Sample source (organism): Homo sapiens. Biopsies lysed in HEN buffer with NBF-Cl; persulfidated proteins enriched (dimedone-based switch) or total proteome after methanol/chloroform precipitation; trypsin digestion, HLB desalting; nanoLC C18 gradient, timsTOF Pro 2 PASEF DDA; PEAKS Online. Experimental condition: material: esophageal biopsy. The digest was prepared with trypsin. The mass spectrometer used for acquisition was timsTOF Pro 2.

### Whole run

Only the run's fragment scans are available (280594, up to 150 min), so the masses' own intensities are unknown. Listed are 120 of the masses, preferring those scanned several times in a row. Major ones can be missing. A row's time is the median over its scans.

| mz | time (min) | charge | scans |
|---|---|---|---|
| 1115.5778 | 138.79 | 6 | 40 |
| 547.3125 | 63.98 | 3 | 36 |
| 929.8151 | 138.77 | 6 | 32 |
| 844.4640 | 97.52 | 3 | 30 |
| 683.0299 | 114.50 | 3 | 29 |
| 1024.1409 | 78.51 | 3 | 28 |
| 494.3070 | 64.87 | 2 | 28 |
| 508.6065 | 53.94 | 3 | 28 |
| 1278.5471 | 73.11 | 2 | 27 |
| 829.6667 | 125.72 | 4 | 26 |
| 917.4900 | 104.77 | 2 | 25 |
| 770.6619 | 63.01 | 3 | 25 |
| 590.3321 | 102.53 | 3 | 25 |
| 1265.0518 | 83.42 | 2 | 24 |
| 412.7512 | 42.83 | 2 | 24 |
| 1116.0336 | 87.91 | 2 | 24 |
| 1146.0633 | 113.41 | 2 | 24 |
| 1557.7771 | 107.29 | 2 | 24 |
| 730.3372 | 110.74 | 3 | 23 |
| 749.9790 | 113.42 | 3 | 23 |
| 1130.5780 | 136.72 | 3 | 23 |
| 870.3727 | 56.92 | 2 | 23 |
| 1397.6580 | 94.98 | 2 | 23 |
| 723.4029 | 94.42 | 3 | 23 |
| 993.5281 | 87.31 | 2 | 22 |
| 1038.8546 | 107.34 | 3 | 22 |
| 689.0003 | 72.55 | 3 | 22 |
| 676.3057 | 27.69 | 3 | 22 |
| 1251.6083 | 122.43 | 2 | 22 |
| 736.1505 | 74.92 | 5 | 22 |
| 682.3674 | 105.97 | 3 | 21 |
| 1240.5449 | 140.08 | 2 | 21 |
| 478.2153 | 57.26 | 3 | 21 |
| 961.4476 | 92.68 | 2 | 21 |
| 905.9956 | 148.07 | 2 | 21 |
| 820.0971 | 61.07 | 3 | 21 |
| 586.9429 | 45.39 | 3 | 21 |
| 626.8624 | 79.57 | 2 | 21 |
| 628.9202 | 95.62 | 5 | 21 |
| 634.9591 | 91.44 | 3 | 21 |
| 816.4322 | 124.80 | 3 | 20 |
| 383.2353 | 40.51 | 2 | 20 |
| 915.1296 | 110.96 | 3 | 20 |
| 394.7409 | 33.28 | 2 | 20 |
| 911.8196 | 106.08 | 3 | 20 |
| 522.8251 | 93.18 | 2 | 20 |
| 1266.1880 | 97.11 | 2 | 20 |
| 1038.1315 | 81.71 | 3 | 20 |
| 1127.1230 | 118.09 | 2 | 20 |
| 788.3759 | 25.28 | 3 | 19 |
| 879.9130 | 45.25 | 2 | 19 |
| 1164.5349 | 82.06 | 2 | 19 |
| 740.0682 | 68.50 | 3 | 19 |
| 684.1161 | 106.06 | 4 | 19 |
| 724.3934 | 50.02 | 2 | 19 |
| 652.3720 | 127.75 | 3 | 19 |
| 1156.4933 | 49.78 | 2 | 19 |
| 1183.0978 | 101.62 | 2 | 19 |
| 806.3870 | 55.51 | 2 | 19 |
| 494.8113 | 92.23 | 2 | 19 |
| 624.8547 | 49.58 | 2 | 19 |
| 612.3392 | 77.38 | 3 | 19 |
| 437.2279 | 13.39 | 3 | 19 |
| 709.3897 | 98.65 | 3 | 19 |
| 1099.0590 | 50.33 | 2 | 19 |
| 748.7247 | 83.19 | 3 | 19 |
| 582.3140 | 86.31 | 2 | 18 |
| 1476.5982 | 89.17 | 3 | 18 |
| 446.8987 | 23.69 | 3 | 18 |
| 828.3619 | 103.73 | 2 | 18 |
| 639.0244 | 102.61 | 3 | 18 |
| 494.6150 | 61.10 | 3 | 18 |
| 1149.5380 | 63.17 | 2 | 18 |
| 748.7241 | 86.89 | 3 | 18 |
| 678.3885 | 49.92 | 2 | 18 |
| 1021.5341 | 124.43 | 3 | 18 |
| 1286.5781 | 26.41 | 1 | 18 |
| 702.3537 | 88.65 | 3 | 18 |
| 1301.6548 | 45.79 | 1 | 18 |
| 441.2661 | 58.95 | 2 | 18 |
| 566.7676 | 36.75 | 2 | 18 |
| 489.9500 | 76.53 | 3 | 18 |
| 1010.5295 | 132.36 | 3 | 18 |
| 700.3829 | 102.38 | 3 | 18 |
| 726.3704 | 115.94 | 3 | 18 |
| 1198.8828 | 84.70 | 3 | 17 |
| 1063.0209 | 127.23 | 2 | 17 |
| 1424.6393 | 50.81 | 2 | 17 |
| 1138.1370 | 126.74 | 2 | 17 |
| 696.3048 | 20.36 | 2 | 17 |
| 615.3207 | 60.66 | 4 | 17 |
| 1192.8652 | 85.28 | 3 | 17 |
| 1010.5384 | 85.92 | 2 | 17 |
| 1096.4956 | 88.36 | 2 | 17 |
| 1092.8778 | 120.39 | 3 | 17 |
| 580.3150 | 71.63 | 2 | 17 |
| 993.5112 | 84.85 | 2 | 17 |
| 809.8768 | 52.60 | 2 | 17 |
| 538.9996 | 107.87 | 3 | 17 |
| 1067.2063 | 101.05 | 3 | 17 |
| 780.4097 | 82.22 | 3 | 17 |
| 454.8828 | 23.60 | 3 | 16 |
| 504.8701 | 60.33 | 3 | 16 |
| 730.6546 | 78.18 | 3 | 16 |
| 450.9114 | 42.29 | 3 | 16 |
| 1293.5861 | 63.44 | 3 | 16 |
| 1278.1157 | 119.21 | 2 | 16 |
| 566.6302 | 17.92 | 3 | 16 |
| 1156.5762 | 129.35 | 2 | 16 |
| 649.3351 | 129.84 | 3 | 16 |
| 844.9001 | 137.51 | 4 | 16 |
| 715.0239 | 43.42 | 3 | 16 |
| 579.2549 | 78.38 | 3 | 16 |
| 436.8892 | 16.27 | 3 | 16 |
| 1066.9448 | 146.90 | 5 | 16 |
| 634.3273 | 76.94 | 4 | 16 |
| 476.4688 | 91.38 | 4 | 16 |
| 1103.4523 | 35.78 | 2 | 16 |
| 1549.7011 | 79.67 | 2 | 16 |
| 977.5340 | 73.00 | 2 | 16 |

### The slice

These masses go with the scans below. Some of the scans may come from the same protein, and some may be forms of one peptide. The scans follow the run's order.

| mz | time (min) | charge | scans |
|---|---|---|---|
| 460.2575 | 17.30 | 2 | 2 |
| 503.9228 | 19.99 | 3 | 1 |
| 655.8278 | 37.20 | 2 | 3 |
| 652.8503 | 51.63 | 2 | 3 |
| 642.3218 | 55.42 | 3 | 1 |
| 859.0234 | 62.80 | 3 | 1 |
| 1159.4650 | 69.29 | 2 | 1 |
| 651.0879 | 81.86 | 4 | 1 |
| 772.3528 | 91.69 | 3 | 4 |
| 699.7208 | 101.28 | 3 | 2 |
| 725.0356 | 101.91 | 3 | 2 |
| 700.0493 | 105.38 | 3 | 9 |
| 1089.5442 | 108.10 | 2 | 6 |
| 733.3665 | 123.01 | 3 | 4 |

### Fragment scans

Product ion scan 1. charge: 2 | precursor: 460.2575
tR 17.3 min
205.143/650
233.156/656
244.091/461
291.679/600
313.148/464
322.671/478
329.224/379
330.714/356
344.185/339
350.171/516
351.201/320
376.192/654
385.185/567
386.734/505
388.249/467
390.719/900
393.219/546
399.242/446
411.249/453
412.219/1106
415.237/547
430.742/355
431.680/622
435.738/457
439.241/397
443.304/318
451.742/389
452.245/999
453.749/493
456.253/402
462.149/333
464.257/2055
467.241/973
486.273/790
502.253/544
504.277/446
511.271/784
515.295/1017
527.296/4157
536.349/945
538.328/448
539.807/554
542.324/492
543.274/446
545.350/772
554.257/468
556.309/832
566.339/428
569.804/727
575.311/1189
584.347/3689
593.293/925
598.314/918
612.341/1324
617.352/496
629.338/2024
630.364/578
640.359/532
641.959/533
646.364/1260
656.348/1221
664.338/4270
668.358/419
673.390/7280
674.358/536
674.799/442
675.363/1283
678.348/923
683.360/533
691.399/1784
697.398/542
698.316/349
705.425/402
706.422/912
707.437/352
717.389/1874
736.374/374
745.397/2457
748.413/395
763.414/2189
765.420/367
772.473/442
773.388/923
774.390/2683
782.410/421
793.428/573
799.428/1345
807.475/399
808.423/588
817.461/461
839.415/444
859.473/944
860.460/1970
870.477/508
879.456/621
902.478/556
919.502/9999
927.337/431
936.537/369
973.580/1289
Explained peaks:
- 393.219: y3+ +FAR
- 464.257: y4+ +A
- 593.293: y5+ +E
- 664.338: y6+ +A
- 763.414: y7+ +V
- 456.253: b4+
- 527.296: b5+ +A
- 674.358: b6+ +F
- 745.397: b7+ +A
- 376.192: y3-NH3+
- 656.348: b6-H2O+
- 646.364: a6+
- 451.742: precursor-NH3++
- 919.502: precursor+
Sequence: RVAEAFAR - 99%
From: Glycerol-3-phosphate dehydrogenase 1-like protein (GPD1L, Q8N335)

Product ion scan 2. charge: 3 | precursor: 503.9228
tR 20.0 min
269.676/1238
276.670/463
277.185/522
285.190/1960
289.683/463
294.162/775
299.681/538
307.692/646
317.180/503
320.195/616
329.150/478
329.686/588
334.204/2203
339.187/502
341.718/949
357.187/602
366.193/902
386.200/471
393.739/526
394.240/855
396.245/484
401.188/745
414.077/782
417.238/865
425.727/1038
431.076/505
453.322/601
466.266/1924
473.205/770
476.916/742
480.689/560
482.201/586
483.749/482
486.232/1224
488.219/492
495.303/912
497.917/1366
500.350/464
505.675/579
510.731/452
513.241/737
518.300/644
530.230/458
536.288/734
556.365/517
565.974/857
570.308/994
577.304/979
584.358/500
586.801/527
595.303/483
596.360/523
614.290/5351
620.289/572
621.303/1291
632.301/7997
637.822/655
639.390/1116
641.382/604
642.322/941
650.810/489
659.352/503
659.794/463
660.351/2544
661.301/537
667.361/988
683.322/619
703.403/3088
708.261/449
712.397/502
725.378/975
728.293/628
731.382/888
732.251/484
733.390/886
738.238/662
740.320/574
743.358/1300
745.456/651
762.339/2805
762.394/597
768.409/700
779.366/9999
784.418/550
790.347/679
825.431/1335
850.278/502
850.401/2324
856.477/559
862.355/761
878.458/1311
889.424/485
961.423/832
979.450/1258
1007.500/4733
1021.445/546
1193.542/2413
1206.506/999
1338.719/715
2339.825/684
Explained peaks:
- 632.301: y5+
- 779.366: y6+ +F
- 850.401: y7+ +A
- 979.450: y8+ +E
- 660.351: b5+
- 731.382: b6+ +A
- 878.458: b7+ +F
- 1007.500: b8+ +E
- 357.187: y3-H2O+
- 486.232: y4-NH3+
- 614.290: y5-H2O+
- 762.339: y6-NH3+
- 497.917: precursor-H2O+++
Sequence: RKVM[Oxidation]EAFEQAER - 90%
From: 2-oxoisovalerate dehydrogenase subunit alpha, mitochondrial (BCKDHA, P12694)

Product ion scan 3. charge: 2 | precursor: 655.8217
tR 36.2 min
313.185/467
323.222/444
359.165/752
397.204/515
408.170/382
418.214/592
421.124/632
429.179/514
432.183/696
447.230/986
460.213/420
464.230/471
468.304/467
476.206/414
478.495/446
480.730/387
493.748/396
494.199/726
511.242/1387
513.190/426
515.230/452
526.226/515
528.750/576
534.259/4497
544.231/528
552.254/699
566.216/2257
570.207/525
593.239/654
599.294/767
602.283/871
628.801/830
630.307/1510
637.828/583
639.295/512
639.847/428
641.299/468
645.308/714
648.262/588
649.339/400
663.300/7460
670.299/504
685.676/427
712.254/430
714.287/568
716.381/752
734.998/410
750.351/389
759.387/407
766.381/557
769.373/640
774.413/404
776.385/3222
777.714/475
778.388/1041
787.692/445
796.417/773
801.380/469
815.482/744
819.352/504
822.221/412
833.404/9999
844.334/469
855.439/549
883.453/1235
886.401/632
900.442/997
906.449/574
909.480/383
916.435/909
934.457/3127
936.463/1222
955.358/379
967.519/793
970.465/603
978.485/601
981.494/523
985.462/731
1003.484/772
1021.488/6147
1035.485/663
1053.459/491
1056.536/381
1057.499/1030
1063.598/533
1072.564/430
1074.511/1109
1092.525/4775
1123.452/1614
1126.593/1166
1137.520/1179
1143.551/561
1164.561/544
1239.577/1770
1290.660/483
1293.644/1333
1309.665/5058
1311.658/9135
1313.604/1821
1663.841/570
Explained peaks:
- 447.230: y5+
- 534.259: y6+ +S
- 663.300: y7+ +E
- 776.385: y8+ +L
- 833.404: y9+ +G
- 934.457: y10+ +T
- 1021.488: y11+ +S
- 511.242: y11++
- 1092.525: y12+ +A
- 1239.577: y13+ +F
- 916.435: y10-H2O+
- 1003.484: y11-H2O+
- 1074.511: y12-H2O+
- 359.165: b4-H2O+
- 460.213: b5-H2O+
Sequence: AFASTGLESGASGR - 99%
From: Transcription factor Gibbin (AHDC1, Q5TGY3)

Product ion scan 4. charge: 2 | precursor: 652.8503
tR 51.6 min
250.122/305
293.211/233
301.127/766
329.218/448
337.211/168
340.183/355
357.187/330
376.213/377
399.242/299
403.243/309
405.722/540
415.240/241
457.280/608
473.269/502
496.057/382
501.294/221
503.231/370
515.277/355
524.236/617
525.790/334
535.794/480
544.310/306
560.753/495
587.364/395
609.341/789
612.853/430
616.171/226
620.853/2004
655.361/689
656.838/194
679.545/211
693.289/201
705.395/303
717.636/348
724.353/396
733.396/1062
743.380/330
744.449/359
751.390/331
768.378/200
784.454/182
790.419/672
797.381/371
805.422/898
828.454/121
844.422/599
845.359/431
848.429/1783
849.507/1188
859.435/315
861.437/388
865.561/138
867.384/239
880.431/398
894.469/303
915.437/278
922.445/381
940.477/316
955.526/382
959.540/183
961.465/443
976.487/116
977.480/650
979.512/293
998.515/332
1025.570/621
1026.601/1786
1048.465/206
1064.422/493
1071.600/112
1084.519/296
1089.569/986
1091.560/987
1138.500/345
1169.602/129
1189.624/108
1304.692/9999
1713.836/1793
Explained peaks:
- 733.396: y6+
- 848.429: y7+ +D
- 976.487: y8+ +Q
- 1089.569: y9+ +L
- 609.341: y10++ +K
- 329.218: b3+ +SKL
- 457.280: b4+ +Q
- 1025.570: y9-CH4SO+
- 620.853: precursor-CH4SO++
- 1304.692: precursor+
Sequence: SKLQDM[Oxidation]LANLR - 90%
From: Striatin (STRN, O43815)

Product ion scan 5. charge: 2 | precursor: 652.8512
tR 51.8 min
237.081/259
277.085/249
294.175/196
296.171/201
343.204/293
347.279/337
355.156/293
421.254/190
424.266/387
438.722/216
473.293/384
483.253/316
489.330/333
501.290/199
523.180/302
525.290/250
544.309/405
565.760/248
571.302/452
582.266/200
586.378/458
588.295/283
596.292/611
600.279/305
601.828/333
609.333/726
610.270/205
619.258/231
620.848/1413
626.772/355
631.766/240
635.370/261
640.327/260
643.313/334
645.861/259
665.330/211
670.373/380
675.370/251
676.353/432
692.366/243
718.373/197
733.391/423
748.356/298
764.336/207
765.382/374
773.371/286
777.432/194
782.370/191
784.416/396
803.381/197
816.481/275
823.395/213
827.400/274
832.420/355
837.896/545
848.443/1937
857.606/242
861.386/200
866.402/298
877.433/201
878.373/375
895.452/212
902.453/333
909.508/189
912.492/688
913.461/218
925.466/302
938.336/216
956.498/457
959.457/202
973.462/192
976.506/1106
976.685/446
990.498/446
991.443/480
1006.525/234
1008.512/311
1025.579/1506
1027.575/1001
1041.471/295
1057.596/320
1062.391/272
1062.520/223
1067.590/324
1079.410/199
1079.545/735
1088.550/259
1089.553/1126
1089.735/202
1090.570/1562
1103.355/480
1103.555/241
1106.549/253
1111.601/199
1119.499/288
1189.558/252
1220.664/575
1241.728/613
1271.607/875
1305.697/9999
The same precursor as scan 4 and at about the same time. The peaks in common include scan 4's y6+, y7+, y8+, y9+ and y10++.
Explained peaks:
- 586.378: y5+
- 733.391: y6+ +M[Oxidation]
- 848.443: y7+ +D
- 976.506: y8+ +Q
- 1089.553: y9+ +L
- 609.333: y10++ +K
- 832.420: b7+
- 912.492: y8-CH4SO+
- 959.457: y8-NH3+
- 620.848: precursor-CH4SO++
Sequence: SKLQDM[Oxidation]LANLR - 90%
From: Striatin (STRN, O43815)

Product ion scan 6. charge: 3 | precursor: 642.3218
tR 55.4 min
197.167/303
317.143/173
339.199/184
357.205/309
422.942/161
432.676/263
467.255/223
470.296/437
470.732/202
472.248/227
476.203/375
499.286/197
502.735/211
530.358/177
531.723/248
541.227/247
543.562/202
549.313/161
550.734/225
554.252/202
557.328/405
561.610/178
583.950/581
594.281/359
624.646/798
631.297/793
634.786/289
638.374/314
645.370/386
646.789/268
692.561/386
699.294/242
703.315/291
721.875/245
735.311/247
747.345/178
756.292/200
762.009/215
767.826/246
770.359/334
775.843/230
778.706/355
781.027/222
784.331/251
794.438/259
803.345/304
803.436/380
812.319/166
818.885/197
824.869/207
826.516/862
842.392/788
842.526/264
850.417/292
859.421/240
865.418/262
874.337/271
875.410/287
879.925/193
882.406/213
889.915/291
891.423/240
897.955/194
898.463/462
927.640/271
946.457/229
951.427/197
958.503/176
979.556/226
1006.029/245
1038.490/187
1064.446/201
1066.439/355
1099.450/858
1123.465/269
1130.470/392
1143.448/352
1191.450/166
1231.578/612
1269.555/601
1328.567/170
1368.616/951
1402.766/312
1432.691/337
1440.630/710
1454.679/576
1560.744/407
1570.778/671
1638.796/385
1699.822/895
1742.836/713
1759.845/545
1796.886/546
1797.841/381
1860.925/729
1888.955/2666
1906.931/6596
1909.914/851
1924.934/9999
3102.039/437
Explained peaks:
- 645.370: y5+
- 875.410: y7+ +DD
- 946.457: y8+ +A
- 1099.450: y9+ +E[Cation:Al]
- 1269.555: y11+ +GI
- 1368.616: y12+ +V
- 842.392: y15++ +LDS
- 1796.886: y16+ +I
- 470.296: b4+
- 557.328: b5+ +S
- 826.516: b8+ +VGI
- 889.915: b16++
- 541.227: y9-H2O++
Sequence: KILDSVGIEADDDRLNK plus an aluminium ion in place of three protons (+23.958 Da), site not determined - 40%
From: Large ribosomal subunit protein P2 (RPLP2, P05387), if the peptide is right

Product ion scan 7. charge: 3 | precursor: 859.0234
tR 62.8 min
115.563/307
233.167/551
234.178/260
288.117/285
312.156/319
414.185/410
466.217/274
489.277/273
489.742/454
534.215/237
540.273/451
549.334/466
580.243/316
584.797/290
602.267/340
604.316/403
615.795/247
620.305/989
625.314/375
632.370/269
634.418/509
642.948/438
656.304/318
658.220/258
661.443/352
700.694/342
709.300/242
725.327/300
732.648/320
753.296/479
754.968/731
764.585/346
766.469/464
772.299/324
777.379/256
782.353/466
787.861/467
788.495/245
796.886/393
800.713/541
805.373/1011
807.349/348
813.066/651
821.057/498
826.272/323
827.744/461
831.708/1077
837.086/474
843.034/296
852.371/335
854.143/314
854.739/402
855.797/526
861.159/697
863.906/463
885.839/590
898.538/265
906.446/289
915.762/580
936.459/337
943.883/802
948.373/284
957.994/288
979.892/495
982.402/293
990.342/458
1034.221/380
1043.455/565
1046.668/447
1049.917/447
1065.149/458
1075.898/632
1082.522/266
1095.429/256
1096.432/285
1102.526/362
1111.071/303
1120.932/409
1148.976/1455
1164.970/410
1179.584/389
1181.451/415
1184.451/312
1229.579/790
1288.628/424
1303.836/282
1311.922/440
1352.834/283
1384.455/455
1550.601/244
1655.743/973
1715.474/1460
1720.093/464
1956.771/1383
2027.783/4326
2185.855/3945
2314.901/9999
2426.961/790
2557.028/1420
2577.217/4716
Explained peaks:
- 489.277: y4+
- 885.839: y15++
- 1956.771: y17+ +AD
- 2027.783: y18+ +A
- 1049.917: y19++ +A
- 2185.855: y20+ +S
- 2314.901: y21+ +E
- 805.373: b8+
- 580.243: y10-H2O++
- 233.167: a2+
- 777.379: a8+
- 288.117: int. ESA
Sequence: FLESAAADFSDEDEDDDVDGREK - 90%
From: Striatin (STRN, O43815)

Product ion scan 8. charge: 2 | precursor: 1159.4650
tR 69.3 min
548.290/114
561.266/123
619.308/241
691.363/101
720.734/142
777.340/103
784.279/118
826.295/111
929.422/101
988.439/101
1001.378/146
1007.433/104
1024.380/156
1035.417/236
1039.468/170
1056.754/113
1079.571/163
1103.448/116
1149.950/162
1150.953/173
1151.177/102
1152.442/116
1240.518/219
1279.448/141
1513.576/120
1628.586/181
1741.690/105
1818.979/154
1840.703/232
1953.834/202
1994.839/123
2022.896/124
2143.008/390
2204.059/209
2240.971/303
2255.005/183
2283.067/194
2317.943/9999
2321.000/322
Explained peaks:
- 561.266: y5+
- 1279.448: y11+
- 1513.576: y13+ +FS
- 1628.586: y14+ +D
- 619.308: b6+
- 1039.468: b10+
- 1150.953: precursor-NH3++
Sequence: FLESAAADFSDEDEDDDVDGR - 90%
From: Striatin (STRN, O43815)

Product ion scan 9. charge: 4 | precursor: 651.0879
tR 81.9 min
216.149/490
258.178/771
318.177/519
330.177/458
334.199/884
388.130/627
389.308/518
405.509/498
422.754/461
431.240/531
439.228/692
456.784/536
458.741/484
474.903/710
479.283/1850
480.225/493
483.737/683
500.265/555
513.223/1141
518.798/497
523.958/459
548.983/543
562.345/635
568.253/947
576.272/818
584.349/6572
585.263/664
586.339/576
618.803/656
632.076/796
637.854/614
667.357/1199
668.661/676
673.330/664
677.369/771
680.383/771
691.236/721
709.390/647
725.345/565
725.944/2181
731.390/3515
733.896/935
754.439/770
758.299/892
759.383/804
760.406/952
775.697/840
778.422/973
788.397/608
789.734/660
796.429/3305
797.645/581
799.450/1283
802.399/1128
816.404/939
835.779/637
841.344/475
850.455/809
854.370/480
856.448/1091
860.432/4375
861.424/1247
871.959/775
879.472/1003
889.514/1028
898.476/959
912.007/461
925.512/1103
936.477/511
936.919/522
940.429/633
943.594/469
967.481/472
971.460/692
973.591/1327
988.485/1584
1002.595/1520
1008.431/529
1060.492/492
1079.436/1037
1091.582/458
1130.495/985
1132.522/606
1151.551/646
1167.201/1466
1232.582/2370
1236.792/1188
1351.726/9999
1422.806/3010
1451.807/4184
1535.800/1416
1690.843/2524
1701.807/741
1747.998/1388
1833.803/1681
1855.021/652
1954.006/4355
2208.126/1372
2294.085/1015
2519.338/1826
Explained peaks:
- 584.349: y5+
- 731.390: y6+ +M[Oxidation]
- 860.432: y7+ +E
- 988.485: y8+ +Q
- 1151.551: y9+ +Y
- 576.272: y9++
- 889.514: b8+
- 1002.595: b9+ +L
- 1351.726: b12+ +FSD
- 673.330: b17+++
- 796.429: y7-CH4SO+
- 971.460: y8-NH3+
- 1232.582: y10-H2O+
- 667.357: b12-H2O++
- 1954.006: b17-CH4SO+
- 439.228: int. NPNL
Sequence: KPKPNPNLLFSDVYQEM[Oxidation]PAQLR - 90%
From: 2-oxoisovalerate dehydrogenase subunit alpha, mitochondrial (BCKDHA, P12694)

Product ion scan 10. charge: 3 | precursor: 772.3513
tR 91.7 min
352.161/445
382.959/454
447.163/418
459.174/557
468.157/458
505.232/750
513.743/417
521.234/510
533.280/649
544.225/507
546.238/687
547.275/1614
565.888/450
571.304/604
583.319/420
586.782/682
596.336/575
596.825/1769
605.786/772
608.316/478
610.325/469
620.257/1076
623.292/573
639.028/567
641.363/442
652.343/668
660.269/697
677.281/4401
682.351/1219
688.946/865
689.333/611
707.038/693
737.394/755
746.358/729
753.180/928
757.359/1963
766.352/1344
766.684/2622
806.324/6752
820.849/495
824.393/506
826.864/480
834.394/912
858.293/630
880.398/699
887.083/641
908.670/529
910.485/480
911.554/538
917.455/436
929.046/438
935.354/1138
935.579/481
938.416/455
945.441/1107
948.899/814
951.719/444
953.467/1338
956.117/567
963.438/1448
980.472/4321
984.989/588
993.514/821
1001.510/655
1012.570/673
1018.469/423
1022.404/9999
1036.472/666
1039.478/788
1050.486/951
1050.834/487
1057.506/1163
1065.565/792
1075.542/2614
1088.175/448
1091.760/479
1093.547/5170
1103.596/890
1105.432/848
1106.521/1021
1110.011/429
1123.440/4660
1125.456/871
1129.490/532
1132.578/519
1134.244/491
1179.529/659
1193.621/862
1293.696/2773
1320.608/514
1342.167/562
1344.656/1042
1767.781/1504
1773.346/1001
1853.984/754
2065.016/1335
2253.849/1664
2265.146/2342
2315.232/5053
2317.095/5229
Explained peaks:
- 505.232: y4+
- 620.257: y5+ +D
- 677.281: y6+ +G
- 806.324: y7+ +E
- 935.354: y8+ +E
- 1022.404: y9+ +S
- 1123.440: y10+ +T
- 571.304: b5+
- 980.472: b8+ +FDF
- 1093.547: b9+ +L
- 547.275: b9++
- 596.825: b10++ +V
- 660.269: y6-NH3+
- 459.174: y8-H2O++
- 1105.432: y10-H2O+
- 963.438: b8-NH3+
- 1075.542: b9-H2O+
- 682.351: b12-NH3++
- 746.358: b13-H2O++
- 1018.469: b18-H2O++
- 766.352: precursor-H2O+++
- 766.684: precursor-NH3+++
Sequence: EALKEFDFLVTSEEGDNESR - 99%
From: Striatin (STRN, O43815)

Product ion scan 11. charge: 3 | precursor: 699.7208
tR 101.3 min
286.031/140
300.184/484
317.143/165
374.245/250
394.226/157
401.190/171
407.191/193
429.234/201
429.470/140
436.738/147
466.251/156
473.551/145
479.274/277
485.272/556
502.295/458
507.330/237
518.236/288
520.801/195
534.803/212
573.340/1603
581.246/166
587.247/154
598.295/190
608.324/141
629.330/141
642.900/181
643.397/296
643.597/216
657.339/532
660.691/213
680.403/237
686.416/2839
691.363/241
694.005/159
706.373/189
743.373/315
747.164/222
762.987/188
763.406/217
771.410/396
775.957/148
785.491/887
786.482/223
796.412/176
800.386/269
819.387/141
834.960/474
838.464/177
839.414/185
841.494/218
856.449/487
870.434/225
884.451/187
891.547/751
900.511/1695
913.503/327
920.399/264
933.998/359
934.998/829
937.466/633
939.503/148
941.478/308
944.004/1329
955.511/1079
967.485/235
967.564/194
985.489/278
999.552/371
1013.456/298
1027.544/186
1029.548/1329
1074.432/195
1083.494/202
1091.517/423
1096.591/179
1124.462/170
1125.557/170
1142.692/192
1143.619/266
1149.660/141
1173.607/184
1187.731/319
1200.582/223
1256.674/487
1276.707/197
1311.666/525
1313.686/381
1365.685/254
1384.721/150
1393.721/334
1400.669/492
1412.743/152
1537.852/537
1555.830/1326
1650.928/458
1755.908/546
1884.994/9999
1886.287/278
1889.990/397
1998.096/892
Explained peaks:
- 374.245: y4+
- 502.295: y5+ +Q
- 573.340: y6+ +A
- 686.416: y7+ +I
- 785.491: y8+ +V
- 900.511: y9+ +D
- 1029.548: y10+ +E
- 1256.674: y12+ +NI
- 1555.830: y15+ +NGK
- 834.960: y16++ +L
- 1884.994: y18+ +SE
- 1998.096: y19+ +I
- 999.552: y19++
- 429.234: b4+
- 841.494: b8+
- 955.511: b9+ +N
- 534.803: b10++ +I
- 706.373: b13++ +EDV
- 485.272: y5-NH3+
- 1537.852: y15-H2O+
- 1650.928: y16-H2O+
- 933.998: y18-H2O++
- 1393.721: b13-H2O+
Sequence: VISELNGKNIEDVIAQGIGK - 99%
From: Large ribosomal subunit protein P2 (RPLP2, P05387)

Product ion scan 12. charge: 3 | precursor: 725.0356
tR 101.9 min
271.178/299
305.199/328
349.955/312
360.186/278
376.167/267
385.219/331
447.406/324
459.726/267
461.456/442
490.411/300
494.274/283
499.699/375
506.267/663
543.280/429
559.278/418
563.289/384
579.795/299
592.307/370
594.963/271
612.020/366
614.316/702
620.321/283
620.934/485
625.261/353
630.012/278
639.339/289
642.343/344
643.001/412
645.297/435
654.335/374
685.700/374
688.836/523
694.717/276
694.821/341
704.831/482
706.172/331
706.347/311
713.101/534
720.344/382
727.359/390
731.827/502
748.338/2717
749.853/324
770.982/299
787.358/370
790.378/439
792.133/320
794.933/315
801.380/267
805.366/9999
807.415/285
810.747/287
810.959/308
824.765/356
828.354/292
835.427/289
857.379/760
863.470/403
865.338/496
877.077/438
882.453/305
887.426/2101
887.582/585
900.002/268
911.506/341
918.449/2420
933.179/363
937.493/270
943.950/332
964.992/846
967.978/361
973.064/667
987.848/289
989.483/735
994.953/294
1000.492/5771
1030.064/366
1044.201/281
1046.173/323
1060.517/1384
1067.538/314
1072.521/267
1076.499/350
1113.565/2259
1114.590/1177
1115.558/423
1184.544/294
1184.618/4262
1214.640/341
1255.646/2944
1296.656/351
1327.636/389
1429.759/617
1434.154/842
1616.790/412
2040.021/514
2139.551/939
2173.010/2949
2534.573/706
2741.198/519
Explained peaks:
- 748.338: y8+
- 805.366: y9+ +G
- 918.449: y10+ +L
- 459.726: y10++
- 989.483: y11+ +A
- 1060.517: y12+ +A
- 1000.492: b8+
- 1113.565: b9+ +L
- 1184.618: b10+ +A
- 1255.646: b11+ +A
- 559.278: y6-NH3+
- 787.358: y9-H2O+
Sequence: M[Oxidation]RYVASYLLAALGGN[Deamidated]SSPSAK - 75%
From: Large ribosomal subunit protein P2 (RPLP2, P05387), if the peptide is right

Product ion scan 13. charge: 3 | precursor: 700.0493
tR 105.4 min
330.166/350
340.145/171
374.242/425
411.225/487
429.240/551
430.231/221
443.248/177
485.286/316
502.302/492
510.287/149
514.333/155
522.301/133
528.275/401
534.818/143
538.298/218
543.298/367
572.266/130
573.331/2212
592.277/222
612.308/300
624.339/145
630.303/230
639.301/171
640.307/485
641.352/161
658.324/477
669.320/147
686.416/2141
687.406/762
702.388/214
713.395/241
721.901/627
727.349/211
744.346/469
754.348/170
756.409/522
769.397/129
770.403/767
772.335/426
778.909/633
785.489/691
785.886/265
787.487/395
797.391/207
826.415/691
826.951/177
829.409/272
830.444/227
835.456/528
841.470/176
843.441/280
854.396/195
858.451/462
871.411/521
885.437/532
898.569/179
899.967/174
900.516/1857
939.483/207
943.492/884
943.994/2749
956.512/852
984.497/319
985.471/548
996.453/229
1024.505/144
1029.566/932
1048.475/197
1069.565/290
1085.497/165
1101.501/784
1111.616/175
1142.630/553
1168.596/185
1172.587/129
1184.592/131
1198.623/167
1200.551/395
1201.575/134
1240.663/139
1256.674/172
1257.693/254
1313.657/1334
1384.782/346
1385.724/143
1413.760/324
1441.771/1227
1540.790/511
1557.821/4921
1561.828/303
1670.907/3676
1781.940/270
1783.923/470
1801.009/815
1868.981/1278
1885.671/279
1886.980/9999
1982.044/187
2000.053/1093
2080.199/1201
Relative to scan 11, the neutral mass is about 0.99 Da heavier. The peaks in common include scan 11's y4+, y5+, y6+, y7+, y8+, y9+, y10+ and y12+. Moved by the same mass, divided by the ion's charge: that scan's b9+ to 956.512, y16++ to 835.456.
Explained peaks:
- 374.242: y4+
- 502.302: y5+ +Q
- 573.331: y6+ +A
- 686.416: y7+ +I
- 785.489: y8+ +V
- 900.516: y9+ +D
- 1029.566: y10+ +E
- 1142.630: y11+ +I
- 1256.674: y12+ +N
- 1384.782: y13+ +K
- 778.909: y15++ +N[Deamidated]G
- 835.456: y16++ +L
- 899.967: y17++ +E
- 943.492: y18++ +S
- 429.240: b4+
- 956.512: b9+
- 1198.623: b11+ +IE
- 1313.657: b12+ +D
- 1781.940: b17+
- 770.403: y15-NH3++
- 826.951: y16-NH3++
- 1868.981: y18-NH3+
- 1982.044: y19-NH3+
- 411.225: b4-H2O+
- 640.307: b6-NH3+
- 939.483: b9-NH3+
- 330.166: int. ISE
- 443.248: int. ISEL
Sequence: VISELN[Deamidated]GKNIEDVIAQGIGK - 50%; VISELNGKN[Deamidated]IEDVIAQGIGK - 45%
From: Large ribosomal subunit protein P2 (RPLP2, P05387)

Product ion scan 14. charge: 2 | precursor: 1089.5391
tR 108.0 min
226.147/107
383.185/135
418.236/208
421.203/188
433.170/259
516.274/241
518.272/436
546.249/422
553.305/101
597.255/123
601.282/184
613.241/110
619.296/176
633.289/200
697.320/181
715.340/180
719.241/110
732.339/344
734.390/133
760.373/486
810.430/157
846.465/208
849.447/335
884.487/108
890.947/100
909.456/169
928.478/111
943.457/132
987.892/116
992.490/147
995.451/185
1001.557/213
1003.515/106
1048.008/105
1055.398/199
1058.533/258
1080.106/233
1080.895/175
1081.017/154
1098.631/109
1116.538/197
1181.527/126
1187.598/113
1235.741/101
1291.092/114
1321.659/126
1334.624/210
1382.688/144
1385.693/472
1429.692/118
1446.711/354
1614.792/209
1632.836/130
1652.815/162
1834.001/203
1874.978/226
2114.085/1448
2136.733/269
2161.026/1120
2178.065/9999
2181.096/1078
Explained peaks:
- 418.236: y4+
- 760.373: y7+ +NEV
- 1058.533: y10+ +NIA
- 1446.711: y14+
- 1632.836: y16+ +SV
- 433.170: b4+
- 546.249: b5+ +I
- 633.289: b6+ +S
- 732.339: b7+ +V
- 992.490: b9+ +LM[Oxidation]
- 1429.692: y14-NH3+
- 715.340: y14-NH3++
- 1614.792: y16-H2O+
- 1081.017: precursor-NH3++
- 2178.065: precursor+
Sequence: M[Oxidation]GIDISVLM[Oxidation]GANIANEVAAEK - 90%
From: Glycerol-3-phosphate dehydrogenase 1-like protein (GPD1L, Q8N335)

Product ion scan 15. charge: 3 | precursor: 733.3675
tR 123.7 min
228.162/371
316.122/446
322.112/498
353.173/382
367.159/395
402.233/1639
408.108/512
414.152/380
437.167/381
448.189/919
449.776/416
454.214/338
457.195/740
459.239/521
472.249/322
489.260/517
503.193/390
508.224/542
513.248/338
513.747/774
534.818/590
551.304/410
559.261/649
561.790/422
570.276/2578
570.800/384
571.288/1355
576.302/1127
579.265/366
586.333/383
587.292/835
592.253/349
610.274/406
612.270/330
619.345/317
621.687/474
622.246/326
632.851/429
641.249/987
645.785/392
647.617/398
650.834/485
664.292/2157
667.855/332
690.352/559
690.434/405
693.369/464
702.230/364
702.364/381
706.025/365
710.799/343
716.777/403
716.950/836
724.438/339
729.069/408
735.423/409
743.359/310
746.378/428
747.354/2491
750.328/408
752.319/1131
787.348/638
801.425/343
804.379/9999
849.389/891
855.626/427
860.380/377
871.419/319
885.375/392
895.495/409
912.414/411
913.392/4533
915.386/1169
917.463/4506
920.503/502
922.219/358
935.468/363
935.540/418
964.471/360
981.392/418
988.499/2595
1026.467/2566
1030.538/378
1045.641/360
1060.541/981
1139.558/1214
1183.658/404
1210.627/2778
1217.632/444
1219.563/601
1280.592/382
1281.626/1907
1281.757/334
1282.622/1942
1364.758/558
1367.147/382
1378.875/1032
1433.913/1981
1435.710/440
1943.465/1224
Explained peaks:
- 402.233: y4+
- 489.260: y5+ +S
- 576.302: y6+ +S
- 690.352: y7+ +N
- 747.354: y8+ +G
- 804.379: y9+ +G
- 917.463: y10+ +L
- 459.239: y10++
- 988.499: y11+ +A
- 513.747: b8++
- 1210.627: b10+ +LA
- 472.249: y5-NH3+
- 559.261: y6-NH3+
- 787.348: y9-NH3+
- 561.790: b9-NH3++
- 746.378: b14-NH3++
- 316.122: int. GGNS
Sequence: [Acetyl]-MRYVASYLLAALGGNSSPSAK - 90%
From: Large ribosomal subunit protein P2 (RPLP2, P05387)

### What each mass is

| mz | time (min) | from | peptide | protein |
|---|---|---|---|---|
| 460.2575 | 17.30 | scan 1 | RVAEAFAR | GPD1L |
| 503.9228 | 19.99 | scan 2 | RKVM[Oxidation]EAFEQAER | BCKDHA |
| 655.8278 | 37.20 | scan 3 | AFASTGLESGASGR | AHDC1 |
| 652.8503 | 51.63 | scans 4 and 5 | SKLQDM[Oxidation]LANLR | STRN |
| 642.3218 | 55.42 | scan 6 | KILDSVGIEADDDRLNK and an aluminium ion in place of three protons (+23.958 Da), position not fixed by the fragments (only a guess) | RPLP2, if the peptide is right |
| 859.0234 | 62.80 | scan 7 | FLESAAADFSDEDEDDDVDGREK | STRN |
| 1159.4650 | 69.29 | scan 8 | FLESAAADFSDEDEDDDVDGR | STRN |
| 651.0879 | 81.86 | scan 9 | KPKPNPNLLFSDVYQEM[Oxidation]PAQLR | BCKDHA |
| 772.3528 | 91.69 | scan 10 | EALKEFDFLVTSEEGDNESR | STRN |
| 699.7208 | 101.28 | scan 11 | VISELNGKNIEDVIAQGIGK | RPLP2 |
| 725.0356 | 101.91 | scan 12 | M[Oxidation]RYVASYLLAALGGN[Deamidated]SSPSAK (uncertain) | RPLP2, if the peptide is right |
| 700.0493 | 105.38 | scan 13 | VISELN[Deamidated]GKNIEDVIAQGIGK (site uncertain) | RPLP2 |
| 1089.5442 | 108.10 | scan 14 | M[Oxidation]GIDISVLM[Oxidation]GANIANEVAAEK | GPD1L |
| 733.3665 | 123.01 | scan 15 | [Acetyl]-MRYVASYLLAALGGNSSPSAK | RPLP2 |

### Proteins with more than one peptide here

- Scans 1 and 14: 2 peptides of Glycerol-3-phosphate dehydrogenase 1-like protein (GPD1L, Q8N335). These scans cover residues 142-162 and 274-281 of its 351 residues.
- Scans 2 and 9: 2 peptides of 2-oxoisovalerate dehydrogenase subunit alpha, mitochondrial (BCKDHA, P12694). These scans cover residues 388-421 of its 445 residues.
- Scans 4, 5, 7, 8 and 10: 4 peptides of Striatin (STRN, O43815). These scans cover residues 236-258, 283-302 and 352-362 of its 780 residues.
- Scans 11, 13 and 15: 2 peptides of Large ribosomal subunit protein P2 (RPLP2, P05387). These scans cover residues 1-21 and 42-61 of its 115 residues. Scans 6 and 12 may belong here too.